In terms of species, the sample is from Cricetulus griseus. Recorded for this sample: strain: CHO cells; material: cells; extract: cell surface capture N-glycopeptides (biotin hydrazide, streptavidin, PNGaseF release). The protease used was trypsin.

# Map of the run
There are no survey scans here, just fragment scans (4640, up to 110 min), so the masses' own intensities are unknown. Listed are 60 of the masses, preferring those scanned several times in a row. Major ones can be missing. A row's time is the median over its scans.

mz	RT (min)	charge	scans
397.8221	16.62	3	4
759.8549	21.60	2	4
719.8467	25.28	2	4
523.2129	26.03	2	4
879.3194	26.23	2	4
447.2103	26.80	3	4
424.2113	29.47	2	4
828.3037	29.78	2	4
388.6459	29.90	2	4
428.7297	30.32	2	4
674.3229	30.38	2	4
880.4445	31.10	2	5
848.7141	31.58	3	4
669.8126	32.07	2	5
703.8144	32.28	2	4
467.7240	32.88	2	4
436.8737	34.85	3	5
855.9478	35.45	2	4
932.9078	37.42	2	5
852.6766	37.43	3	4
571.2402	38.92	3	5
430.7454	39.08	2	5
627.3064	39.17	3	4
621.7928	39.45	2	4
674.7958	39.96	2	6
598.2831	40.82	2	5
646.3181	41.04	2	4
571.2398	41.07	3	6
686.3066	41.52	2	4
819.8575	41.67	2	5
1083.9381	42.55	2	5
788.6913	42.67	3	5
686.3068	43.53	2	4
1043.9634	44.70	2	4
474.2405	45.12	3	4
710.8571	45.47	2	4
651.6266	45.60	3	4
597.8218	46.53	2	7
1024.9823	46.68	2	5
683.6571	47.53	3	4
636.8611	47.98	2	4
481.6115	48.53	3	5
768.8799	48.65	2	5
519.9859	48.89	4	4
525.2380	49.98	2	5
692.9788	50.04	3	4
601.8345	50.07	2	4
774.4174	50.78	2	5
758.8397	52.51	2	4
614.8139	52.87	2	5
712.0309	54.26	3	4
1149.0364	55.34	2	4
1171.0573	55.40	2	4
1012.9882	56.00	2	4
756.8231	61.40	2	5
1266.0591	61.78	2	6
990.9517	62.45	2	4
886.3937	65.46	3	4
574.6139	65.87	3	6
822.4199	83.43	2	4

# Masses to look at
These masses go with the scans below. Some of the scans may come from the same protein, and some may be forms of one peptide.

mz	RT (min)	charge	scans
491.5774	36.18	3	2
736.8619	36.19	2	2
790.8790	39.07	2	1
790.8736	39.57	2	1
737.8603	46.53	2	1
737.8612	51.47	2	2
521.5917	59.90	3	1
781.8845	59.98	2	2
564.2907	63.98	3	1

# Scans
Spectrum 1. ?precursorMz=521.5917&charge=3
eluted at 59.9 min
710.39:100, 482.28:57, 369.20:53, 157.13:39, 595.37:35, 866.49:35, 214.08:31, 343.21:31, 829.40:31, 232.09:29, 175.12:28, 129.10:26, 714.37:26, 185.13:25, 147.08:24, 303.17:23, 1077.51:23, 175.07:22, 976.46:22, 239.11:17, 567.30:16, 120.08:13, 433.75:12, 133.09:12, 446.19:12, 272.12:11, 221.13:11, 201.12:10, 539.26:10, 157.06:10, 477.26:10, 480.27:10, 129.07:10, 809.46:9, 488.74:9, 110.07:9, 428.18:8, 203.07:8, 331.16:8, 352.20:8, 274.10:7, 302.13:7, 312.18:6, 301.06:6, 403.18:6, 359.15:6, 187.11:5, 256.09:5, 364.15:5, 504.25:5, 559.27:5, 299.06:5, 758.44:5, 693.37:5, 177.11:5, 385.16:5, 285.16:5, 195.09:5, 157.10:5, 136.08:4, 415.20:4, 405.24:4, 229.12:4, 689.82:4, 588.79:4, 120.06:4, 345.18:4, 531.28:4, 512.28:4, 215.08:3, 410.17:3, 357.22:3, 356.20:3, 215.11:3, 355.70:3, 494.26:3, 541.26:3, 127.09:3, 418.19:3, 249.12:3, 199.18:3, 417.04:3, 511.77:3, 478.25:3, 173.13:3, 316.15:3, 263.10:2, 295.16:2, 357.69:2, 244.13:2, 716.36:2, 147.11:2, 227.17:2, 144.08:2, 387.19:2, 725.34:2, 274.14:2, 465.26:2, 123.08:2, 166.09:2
First choice: LASN(deam)VTFN(deam)FSHPAR
Est. probability: 98%
Also possible: none close
From: Serine/threonine-protein kinase N1 (I79_008389, G3HD16)
Ion assignments:
175.12 y1
343.21 y3
480.27 y4
567.30 y5
714.37 y6
357.69 y6++
829.40 y7
415.20 y7++
976.46 y8
488.74 y8++
1077.51 y9
539.26 y9++
588.79 y10++
689.82 y12++
725.34 y13++
185.13 b2
387.19 b4
716.36 b7-H2O
157.13 a2
256.09 int ASN(deam)-H2O
274.10 int ASN(deam)
302.13 int SN(deam)V
316.15 int N(deam)VT
364.15 int TFN(deam)
403.18 int SN(deam)VT
110.07 immonium H
120.08 immonium F

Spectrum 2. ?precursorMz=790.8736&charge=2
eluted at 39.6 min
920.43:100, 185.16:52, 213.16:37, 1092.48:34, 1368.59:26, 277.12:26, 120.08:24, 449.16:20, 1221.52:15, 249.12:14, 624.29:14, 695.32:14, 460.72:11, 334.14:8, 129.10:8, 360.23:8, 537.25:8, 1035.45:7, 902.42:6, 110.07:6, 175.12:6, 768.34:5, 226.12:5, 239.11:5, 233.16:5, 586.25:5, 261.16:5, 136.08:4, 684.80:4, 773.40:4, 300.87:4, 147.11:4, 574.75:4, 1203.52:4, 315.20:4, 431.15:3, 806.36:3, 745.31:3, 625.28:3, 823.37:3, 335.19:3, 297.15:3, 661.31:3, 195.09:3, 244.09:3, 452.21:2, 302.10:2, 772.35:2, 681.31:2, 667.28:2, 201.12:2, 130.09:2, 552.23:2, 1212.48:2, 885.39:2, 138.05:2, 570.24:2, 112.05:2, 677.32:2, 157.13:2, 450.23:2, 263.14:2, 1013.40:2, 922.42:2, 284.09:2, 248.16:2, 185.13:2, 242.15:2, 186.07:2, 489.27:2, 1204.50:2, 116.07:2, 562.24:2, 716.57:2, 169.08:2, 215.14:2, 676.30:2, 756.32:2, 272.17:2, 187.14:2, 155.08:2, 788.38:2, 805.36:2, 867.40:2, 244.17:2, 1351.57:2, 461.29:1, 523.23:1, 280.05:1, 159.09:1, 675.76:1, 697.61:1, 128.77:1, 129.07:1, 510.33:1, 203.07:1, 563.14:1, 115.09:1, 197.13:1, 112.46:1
First choice: VIFEGDPQASSN(deam)STK
Est. probability: 98%
Also possible: none close
From: Solute carrier family 45 member 4 (Slc45a4, A0A8C2M6U7)
Ion assignments:
147.11 y1
248.16 y2
335.19 y3
450.23 y4
537.25 y5
624.29 y6
695.32 y7
823.37 y8
920.43 y9
460.72 y9++
1035.45 y10
1092.48 y11
1221.52 y12
1368.59 y13
684.80 y13++
213.16 b2
360.23 b3
489.27 b4
661.31 b6
129.10 y1-H2O
130.09 y1-NH3
805.36 y8-H2O
806.36 y8-NH3
902.42 y9-H2O
452.21 y9-NH3++
1203.52 y12-H2O
1204.50 y12-NH3
1351.57 y13-NH3
185.16 a2
203.07 int SN(deam)
226.12 int PQ
233.16 int IF-CO
249.12 int FE-CO
261.16 int IF
277.12 int FE
284.09 int EGD-H2O
302.10 int EGD
334.14 int FEG
449.16 int FEGD
586.25 int PQASSN(deam)
120.08 immonium F

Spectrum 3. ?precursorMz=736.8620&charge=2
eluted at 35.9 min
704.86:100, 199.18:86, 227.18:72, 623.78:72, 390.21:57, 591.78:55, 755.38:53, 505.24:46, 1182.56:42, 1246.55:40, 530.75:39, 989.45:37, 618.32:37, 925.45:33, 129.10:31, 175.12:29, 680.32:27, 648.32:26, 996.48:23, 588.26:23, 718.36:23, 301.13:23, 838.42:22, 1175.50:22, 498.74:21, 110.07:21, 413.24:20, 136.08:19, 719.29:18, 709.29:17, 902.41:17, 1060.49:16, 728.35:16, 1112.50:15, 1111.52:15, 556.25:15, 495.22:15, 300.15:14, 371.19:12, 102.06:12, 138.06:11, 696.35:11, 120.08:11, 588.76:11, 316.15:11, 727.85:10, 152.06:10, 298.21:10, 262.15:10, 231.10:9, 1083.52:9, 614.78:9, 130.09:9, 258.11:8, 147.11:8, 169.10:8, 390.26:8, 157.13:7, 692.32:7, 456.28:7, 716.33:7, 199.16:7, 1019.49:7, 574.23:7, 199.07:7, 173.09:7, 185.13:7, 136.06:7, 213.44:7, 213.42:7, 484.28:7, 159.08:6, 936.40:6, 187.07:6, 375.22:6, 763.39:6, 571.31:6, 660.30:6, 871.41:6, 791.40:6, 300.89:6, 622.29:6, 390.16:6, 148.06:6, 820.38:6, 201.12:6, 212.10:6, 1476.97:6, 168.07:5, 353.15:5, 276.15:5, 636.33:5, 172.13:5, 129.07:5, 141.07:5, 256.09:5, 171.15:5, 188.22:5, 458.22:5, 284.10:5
First choice: LLADASM(ox)HLN(deam)QSR
Est. probability: 99%
Also possible: none close
From: Serine/threonine-protein kinase N1 (I79_008389, G3HD16)
Ion assignments:
175.12 y1
262.15 y2
390.21 y3
505.24 y4
618.32 y5
755.38 y6
902.41 y7
989.45 y8
495.22 y8++
1060.49 y9
530.75 y9++
1175.50 y10
588.26 y10++
1246.55 y11
623.78 y11++
680.32 y12++
227.18 b2
298.21 b3
413.24 b4
484.28 b5
571.31 b6
1083.52 b10
838.42 y7-CH4SO
925.45 y8-CH4SO
498.74 y9-CH4SO++
1111.52 y10-CH4SO
1182.56 y11-CH4SO
591.78 y11-CH4SO++
614.78 y11-H2O++
648.32 y12-CH4SO++
199.18 a2
456.28 a5
704.86 precursor-CH4SO++
727.85 precursor-H2O++
728.35 precursor-NH3++
141.07 int AS-H2O
157.13 int LA-CO
159.08 int AS
185.13 int LA
187.07 int AD
258.11 int ADA
300.15 int LAD
371.19 int LADA
110.07 immonium H

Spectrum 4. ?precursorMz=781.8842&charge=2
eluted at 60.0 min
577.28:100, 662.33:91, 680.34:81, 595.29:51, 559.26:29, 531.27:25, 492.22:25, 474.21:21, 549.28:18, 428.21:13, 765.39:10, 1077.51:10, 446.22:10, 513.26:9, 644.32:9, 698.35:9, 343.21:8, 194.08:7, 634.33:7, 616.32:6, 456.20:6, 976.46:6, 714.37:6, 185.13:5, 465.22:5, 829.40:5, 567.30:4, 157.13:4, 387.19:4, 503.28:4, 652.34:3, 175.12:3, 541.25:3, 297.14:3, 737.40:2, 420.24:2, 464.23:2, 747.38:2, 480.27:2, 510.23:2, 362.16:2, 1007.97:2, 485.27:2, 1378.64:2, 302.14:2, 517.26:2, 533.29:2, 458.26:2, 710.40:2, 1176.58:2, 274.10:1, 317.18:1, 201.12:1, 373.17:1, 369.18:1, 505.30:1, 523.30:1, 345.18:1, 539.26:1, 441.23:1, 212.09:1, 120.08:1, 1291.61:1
The same neutral mass as scan 1, in a different charge state and at about the same time. Shared peaks include that scan's y3, y4, y5, y6, y7, y8, y9 and y9++.
First choice: LASN(deam)VTFN(deam)FSHPAR
Est. probability: 90%
Also possible: none close
From: Serine/threonine-protein kinase N1 (I79_008389, G3HD16)
Ion assignments:
175.12 y1
343.21 y3
480.27 y4
567.30 y5
714.37 y6
829.40 y7
976.46 y8
1077.51 y9
539.26 y9++
1176.58 y10
1291.61 y11
1378.64 y12
185.13 b2
387.19 b4
369.18 b4-H2O
157.13 a2
120.08 immonium F

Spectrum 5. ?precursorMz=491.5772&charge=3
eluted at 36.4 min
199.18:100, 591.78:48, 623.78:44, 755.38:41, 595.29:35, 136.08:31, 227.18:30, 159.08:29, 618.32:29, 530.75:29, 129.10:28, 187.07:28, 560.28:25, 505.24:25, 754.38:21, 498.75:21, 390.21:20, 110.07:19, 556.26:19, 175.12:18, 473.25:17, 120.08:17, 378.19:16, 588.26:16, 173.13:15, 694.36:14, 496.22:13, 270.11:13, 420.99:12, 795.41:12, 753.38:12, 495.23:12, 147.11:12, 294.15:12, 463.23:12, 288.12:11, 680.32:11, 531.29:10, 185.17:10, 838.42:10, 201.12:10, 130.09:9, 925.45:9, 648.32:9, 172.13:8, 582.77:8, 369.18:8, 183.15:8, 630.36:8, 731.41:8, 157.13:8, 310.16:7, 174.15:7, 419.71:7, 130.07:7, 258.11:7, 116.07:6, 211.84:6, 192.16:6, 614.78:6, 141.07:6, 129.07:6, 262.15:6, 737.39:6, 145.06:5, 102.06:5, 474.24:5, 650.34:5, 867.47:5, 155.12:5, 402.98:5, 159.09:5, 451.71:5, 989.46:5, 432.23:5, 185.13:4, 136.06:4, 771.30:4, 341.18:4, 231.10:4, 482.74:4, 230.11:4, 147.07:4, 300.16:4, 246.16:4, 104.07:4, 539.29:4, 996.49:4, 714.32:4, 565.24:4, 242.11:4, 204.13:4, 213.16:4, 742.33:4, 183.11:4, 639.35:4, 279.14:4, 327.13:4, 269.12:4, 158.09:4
Same neutral mass as scan 3, in a different charge state. Recurring here: scan 3's y5, y6, y8, y8++, y9++, y10++, y11++ and y12++.
First choice: LLADASM(ox)HLN(deam)QSR
Est. probability: 99%
Also possible: none close
From: Serine/threonine-protein kinase N1 (I79_008389, G3HD16)
Ion assignments:
175.12 y1
262.15 y2
390.21 y3
505.24 y4
618.32 y5
755.38 y6
378.19 y6++
451.71 y7++
989.46 y8
495.23 y8++
530.75 y9++
588.26 y10++
623.78 y11++
680.32 y12++
227.18 b2
158.09 y1-NH3
838.42 y7-CH4SO
419.71 y7-CH4SO++
925.45 y8-CH4SO
463.23 y8-CH4SO++
498.75 y9-CH4SO++
556.26 y10-CH4SO++
591.78 y11-CH4SO++
614.78 y11-H2O++
648.32 y12-CH4SO++
199.18 a2
258.11 int ADA
300.16 int LAD
110.07 immonium H

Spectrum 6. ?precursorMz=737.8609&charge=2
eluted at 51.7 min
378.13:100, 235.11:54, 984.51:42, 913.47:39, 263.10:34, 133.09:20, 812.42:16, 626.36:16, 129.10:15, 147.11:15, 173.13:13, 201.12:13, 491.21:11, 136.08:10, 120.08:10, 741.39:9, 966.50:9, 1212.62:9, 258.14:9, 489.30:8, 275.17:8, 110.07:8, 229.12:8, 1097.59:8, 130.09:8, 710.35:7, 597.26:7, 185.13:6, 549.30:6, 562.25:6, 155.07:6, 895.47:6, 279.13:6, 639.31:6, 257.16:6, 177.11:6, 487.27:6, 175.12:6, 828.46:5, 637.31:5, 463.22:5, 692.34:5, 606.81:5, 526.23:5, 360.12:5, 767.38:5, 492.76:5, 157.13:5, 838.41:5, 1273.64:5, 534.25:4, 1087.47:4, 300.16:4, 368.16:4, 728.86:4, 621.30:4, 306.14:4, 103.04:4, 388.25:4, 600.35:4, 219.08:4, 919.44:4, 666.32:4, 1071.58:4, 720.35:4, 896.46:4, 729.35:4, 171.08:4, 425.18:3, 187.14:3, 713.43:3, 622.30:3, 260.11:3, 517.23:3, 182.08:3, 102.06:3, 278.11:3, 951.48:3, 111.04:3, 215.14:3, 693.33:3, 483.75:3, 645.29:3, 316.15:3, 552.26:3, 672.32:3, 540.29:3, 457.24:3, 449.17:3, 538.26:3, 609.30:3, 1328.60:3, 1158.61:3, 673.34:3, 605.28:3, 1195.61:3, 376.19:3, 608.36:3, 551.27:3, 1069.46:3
First choice: DFDLATAN(deam)HTIQK
Est. probability: 99%
Also possible: none close
From: Serine/threonine-protein kinase N1 (I79_008389, G3HD16)
Ion assignments:
147.11 y1
275.17 y2
388.25 y3
489.30 y4
626.36 y5
741.39 y6
812.42 y7
913.47 y8
457.24 y8++
984.51 y9
492.76 y9++
1097.59 y10
549.30 y10++
1212.62 y11
606.81 y11++
263.10 b2
378.13 b3
491.21 b4
562.25 b5
1087.47 b10
1328.60 b12
129.10 y1-H2O
130.09 y1-NH3
257.16 y2-H2O
258.14 y2-NH3
608.36 y5-H2O
895.47 y8-H2O
896.46 y8-NH3
966.50 y9-H2O
483.75 y9-H2O++
540.29 y10-H2O++
1195.61 y11-NH3
360.12 b3-H2O
645.29 b6-H2O
1069.46 b10-H2O
235.11 a2
463.22 a4
534.25 a5
728.86 precursor-H2O++
729.35 precursor-NH3++
157.13 int LA-CO
185.13 int LA
187.14 int TI-CO
201.12 int DL-CO
215.14 int TI
229.12 int DL
300.16 int DLA
376.19 int FDL
425.18 int TAN(deam)H
110.07 immonium H
120.08 immonium F

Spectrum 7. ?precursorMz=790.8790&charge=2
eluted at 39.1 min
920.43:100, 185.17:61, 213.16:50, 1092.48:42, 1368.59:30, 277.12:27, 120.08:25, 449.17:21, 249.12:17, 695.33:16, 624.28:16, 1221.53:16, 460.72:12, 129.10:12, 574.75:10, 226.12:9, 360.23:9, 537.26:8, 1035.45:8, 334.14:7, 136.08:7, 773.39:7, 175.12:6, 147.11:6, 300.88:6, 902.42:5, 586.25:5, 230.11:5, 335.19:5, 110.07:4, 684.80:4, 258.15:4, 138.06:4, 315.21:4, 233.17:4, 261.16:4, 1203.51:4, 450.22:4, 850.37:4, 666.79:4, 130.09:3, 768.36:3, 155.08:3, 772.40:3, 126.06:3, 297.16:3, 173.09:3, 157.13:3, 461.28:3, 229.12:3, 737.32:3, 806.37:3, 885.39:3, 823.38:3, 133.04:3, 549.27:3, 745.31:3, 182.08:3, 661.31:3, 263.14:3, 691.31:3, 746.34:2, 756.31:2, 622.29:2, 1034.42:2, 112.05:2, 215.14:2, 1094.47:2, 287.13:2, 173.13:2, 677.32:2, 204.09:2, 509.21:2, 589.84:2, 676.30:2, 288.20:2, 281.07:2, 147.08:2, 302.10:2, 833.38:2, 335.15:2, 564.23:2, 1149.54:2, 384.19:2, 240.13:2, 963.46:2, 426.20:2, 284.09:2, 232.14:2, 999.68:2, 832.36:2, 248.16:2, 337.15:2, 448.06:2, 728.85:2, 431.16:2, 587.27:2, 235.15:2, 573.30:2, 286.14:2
The same precursor as scan 2. Recurring here: that scan's y8, y9, y9++, y10, y11, y12, y13 and y13++.
First choice: VIFEGDPQASSN(deam)STK
Est. probability: 99%
Also possible: none close
From: Solute carrier family 45 member 4 (Slc45a4, A0A8C2M6U7)
Ion assignments:
147.11 y1
248.16 y2
335.19 y3
450.22 y4
537.26 y5
624.28 y6
695.33 y7
823.38 y8
920.43 y9
460.72 y9++
1035.45 y10
1092.48 y11
1221.53 y12
1368.59 y13
684.80 y13++
213.16 b2
360.23 b3
661.31 b6
129.10 y1-H2O
130.09 y1-NH3
677.32 y7-H2O
902.42 y9-H2O
1203.51 y12-H2O
676.30 y13-NH3++
185.17 a2
226.12 int PQ
233.17 int IF-CO
249.12 int FE-CO
261.16 int IF
277.12 int FE
284.09 int EGD-H2O
287.13 int QAS
297.16 int PQA
302.10 int EGD
334.14 int FEG
384.19 int PQAS
449.17 int FEGD
586.25 int PQASSN(deam)
120.08 immonium F

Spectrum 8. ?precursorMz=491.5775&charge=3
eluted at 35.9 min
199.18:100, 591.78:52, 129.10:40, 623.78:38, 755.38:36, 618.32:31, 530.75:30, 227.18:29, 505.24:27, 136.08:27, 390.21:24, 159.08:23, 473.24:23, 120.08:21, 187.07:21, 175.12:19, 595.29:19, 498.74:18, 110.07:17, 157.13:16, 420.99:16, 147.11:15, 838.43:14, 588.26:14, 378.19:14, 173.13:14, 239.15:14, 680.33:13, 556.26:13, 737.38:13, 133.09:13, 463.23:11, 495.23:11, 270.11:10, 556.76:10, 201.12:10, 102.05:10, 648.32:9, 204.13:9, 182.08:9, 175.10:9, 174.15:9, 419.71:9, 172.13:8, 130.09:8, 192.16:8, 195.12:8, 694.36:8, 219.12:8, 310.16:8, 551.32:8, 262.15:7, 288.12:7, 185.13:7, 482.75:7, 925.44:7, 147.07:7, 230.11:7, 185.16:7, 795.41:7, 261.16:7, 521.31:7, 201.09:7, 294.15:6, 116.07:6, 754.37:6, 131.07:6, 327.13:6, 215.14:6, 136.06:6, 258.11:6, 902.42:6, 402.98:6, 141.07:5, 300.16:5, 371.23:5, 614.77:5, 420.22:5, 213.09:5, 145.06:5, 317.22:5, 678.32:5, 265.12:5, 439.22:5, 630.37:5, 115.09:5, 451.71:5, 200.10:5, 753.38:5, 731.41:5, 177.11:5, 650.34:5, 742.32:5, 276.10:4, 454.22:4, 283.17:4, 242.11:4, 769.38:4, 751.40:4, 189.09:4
The same precursor as scan 5. Shared peaks include scan 5's y6, y6++, y7++, y8++, y9++, y10++, y11++ and y12++.
First choice: LLADASM(ox)HLN(deam)QSR
Est. probability: 99%
Also possible: none close
From: Serine/threonine-protein kinase N1 (I79_008389, G3HD16)
Ion assignments:
175.12 y1
262.15 y2
390.21 y3
505.24 y4
618.32 y5
755.38 y6
378.19 y6++
902.42 y7
451.71 y7++
495.23 y8++
530.75 y9++
588.26 y10++
623.78 y11++
680.33 y12++
227.18 b2
419.71 y7-CH4SO++
925.44 y8-CH4SO
463.23 y8-CH4SO++
498.74 y9-CH4SO++
591.78 y11-CH4SO++
614.77 y11-H2O++
648.32 y12-CH4SO++
199.18 a2
258.11 int ADA
300.16 int LAD
110.07 immonium H

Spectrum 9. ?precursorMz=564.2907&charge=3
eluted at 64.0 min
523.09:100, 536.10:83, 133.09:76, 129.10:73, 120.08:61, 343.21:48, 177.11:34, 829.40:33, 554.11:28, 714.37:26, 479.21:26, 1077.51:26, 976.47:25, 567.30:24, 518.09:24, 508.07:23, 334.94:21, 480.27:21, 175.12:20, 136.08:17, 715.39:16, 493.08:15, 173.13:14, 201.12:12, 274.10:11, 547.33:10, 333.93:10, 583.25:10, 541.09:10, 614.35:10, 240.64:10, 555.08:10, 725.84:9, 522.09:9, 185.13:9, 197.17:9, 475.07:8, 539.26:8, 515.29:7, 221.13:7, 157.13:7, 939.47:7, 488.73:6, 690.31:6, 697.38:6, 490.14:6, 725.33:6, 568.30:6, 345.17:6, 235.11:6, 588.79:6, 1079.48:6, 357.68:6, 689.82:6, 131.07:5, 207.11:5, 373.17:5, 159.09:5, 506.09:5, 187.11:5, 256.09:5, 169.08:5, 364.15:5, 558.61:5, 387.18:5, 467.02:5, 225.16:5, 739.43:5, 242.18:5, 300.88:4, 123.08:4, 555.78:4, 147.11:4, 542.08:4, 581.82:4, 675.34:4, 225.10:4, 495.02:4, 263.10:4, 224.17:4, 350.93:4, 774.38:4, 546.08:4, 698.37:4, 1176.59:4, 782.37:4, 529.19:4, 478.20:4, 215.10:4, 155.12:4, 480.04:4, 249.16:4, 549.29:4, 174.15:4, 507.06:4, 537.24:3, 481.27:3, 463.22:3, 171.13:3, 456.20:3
Against scan 4, the neutral mass is about 128.10 Da heavier. Recurring here: scan 4's y4, y5, y6, y7, y8, y9, y9++ and y10. Moved by the same mass: that scan's b4 to 515.29 (b5 here).
First choice: KLASN(deam)VTFN(deam)FSHPAR
Est. probability: 98%
Also possible: none close
From: Serine/threonine-protein kinase N1 (I79_008389, G3HD16)
Ion assignments:
175.12 y1
343.21 y3
480.27 y4
240.64 y4++
567.30 y5
714.37 y6
357.68 y6++
829.40 y7
976.47 y8
488.73 y8++
1077.51 y9
539.26 y9++
1176.59 y10
588.79 y10++
689.82 y12++
725.33 y13++
242.18 b2
515.29 b5
614.35 b6
715.39 b7
549.29 y5-H2O
224.17 b2-H2O
225.16 b2-NH3
697.38 b7-H2O
698.37 b7-NH3
558.61 precursor-NH3+++
274.10 int ASN(deam)
120.08 immonium F
690.31 y12++ iso1

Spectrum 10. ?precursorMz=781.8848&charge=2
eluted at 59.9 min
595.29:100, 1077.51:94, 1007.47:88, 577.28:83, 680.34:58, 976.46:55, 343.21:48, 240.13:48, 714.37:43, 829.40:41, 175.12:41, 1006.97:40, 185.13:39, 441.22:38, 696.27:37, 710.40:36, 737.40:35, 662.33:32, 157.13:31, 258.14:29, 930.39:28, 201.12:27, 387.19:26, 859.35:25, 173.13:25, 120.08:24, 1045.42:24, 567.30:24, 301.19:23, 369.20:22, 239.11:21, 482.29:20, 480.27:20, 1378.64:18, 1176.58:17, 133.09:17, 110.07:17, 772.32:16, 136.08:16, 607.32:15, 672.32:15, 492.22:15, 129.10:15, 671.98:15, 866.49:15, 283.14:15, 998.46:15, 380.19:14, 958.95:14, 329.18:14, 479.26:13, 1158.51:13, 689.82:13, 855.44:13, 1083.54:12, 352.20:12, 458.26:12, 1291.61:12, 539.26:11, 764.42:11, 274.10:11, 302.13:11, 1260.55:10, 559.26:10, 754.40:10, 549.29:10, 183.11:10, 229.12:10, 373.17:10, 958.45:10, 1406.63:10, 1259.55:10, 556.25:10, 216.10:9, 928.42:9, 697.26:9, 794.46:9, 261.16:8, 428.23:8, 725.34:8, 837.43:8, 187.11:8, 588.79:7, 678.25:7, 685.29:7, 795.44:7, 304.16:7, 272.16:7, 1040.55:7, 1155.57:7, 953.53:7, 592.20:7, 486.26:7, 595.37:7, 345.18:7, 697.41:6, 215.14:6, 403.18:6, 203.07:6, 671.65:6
The same precursor as scan 4 and at about the same time. Recurring here: that scan's y6, y7, y8, y9, y9++, y10, y11 and y12.
First choice: LASN(deam)VTFN(deam)FSHPAR
Est. probability: 99%
Also possible: none close
From: Serine/threonine-protein kinase N1 (I79_008389, G3HD16)
Ion assignments:
175.12 y1
343.21 y3
480.27 y4
567.30 y5
714.37 y6
829.40 y7
976.46 y8
1077.51 y9
539.26 y9++
1176.58 y10
588.79 y10++
1291.61 y11
1378.64 y12
689.82 y12++
725.34 y13++
185.13 b2
272.16 b3
387.19 b4
486.26 b5
549.29 y5-H2O
958.45 y8-H2O
157.13 a2
458.26 a5
274.10 int ASN(deam)
302.13 int SN(deam)V
373.17 int ASN(deam)V
403.18 int SN(deam)VT
110.07 immonium H
120.08 immonium F

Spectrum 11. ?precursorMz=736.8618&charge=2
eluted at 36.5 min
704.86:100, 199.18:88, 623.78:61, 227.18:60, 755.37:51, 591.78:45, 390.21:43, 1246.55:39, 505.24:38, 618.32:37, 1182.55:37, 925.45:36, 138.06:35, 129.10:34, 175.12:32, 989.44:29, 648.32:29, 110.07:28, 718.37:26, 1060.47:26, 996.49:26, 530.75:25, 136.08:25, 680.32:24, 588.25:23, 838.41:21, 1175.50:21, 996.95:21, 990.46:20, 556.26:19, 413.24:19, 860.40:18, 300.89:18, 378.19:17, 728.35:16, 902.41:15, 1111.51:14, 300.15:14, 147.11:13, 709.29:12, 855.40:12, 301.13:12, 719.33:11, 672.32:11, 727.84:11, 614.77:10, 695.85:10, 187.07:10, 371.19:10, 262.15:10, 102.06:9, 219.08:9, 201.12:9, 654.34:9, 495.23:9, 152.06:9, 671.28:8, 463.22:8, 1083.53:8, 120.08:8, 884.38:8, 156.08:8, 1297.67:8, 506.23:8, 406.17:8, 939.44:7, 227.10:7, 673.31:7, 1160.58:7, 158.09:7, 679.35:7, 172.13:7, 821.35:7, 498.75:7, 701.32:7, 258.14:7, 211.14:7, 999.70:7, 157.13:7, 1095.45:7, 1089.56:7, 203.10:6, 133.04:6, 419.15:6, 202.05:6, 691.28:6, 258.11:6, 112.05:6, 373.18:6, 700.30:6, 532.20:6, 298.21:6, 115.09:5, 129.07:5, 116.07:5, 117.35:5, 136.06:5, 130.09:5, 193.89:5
Same precursor as scan 3. Shared peaks include that scan's y8++, y9, y9++, y10, y10++, y11, y11++ and y12++.
First choice: LLADASM(ox)HLN(deam)QSR
Est. probability: 99%
Also possible: none close
From: Serine/threonine-protein kinase N1 (I79_008389, G3HD16)
Ion assignments:
175.12 y1
262.15 y2
390.21 y3
505.24 y4
618.32 y5
755.37 y6
378.19 y6++
902.41 y7
989.44 y8
495.23 y8++
1060.47 y9
530.75 y9++
1175.50 y10
588.25 y10++
1246.55 y11
623.78 y11++
680.32 y12++
227.18 b2
298.21 b3
413.24 b4
855.40 b8
158.09 y1-NH3
373.18 y3-NH3
925.45 y8-CH4SO
463.22 y8-CH4SO++
498.75 y9-CH4SO++
1111.51 y10-CH4SO
556.26 y10-CH4SO++
1182.55 y11-CH4SO
591.78 y11-CH4SO++
614.77 y11-H2O++
648.32 y12-CH4SO++
654.34 b7-CH4SO
199.18 a2
704.86 precursor-CH4SO++
728.35 precursor-NH3++
187.07 int AD
258.11 int ADA
300.15 int LAD
371.19 int LADA
110.07 immonium H

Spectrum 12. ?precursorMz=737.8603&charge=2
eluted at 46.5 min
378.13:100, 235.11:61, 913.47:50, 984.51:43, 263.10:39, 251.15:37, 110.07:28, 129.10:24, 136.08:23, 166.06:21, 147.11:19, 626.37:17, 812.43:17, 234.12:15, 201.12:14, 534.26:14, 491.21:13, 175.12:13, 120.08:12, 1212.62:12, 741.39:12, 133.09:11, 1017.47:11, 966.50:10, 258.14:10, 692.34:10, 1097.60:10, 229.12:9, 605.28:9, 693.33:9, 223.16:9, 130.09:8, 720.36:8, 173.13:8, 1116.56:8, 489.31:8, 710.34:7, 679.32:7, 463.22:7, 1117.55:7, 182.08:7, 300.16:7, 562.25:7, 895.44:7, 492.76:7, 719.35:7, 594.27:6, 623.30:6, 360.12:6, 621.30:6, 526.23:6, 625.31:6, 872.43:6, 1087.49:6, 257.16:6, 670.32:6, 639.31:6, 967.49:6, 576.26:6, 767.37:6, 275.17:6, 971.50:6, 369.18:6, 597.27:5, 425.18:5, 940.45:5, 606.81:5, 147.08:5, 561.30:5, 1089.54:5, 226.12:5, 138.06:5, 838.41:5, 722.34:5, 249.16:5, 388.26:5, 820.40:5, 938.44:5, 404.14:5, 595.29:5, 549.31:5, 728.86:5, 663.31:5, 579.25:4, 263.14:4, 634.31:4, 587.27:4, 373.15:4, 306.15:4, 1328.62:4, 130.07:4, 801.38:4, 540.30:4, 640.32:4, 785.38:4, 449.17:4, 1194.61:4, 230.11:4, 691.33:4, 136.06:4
Same precursor as scan 6, but 5 min earlier. Shared peaks include that scan's y7, y8, y9, y9++, y10, y10++, y11 and y11++.
First choice: DFDLATAN(deam)HTIQK
Est. probability: 99%
Also possible: none close
From: Serine/threonine-protein kinase N1 (I79_008389, G3HD16)
Ion assignments:
147.11 y1
275.17 y2
388.26 y3
489.31 y4
626.37 y5
741.39 y6
812.43 y7
913.47 y8
984.51 y9
492.76 y9++
1097.60 y10
549.31 y10++
1212.62 y11
606.81 y11++
263.10 b2
378.13 b3
491.21 b4
562.25 b5
663.31 b6
1087.49 b10
1328.62 b12
129.10 y1-H2O
130.09 y1-NH3
257.16 y2-H2O
258.14 y2-NH3
966.50 y9-H2O
967.49 y9-NH3
540.30 y10-H2O++
1194.61 y11-H2O
360.12 b3-H2O
235.11 a2
534.26 a5
728.86 precursor-H2O++
201.12 int DL-CO
229.12 int DL
300.16 int DLA
425.18 int TAN(deam)H
110.07 immonium H
120.08 immonium F

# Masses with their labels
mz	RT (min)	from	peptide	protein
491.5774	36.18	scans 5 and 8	LLADASM(ox)HLN(deam)QSR	Serine/threonine-protein kinase N1 (G3HD16)
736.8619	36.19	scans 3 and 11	LLADASM(ox)HLN(deam)QSR	Serine/threonine-protein kinase N1 (G3HD16)
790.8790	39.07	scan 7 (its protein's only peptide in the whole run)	VIFEGDPQASSN(deam)STK	Slc45a4 (rests on one peptide)
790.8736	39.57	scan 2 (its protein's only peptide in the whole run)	VIFEGDPQASSN(deam)STK	Slc45a4 (rests on one peptide)
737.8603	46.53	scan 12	DFDLATAN(deam)HTIQK	Serine/threonine-protein kinase N1 (G3HD16)
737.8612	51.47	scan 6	DFDLATAN(deam)HTIQK	Serine/threonine-protein kinase N1 (G3HD16)
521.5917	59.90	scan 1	LASN(deam)VTFN(deam)FSHPAR	Serine/threonine-protein kinase N1 (G3HD16)
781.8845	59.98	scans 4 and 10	LASN(deam)VTFN(deam)FSHPAR	Serine/threonine-protein kinase N1 (G3HD16)
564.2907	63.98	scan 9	KLASN(deam)VTFN(deam)FSHPAR	Serine/threonine-protein kinase N1 (G3HD16)

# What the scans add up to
- Scans 1, 3, 4, 5, 6, 8, 9, 10, 11 and 12: 4 peptides of Serine/threonine-protein kinase N1 (I79_008389, G3HD16). These scans cover residues 189-201, 314-326 and 360-374 of its 1696 residues.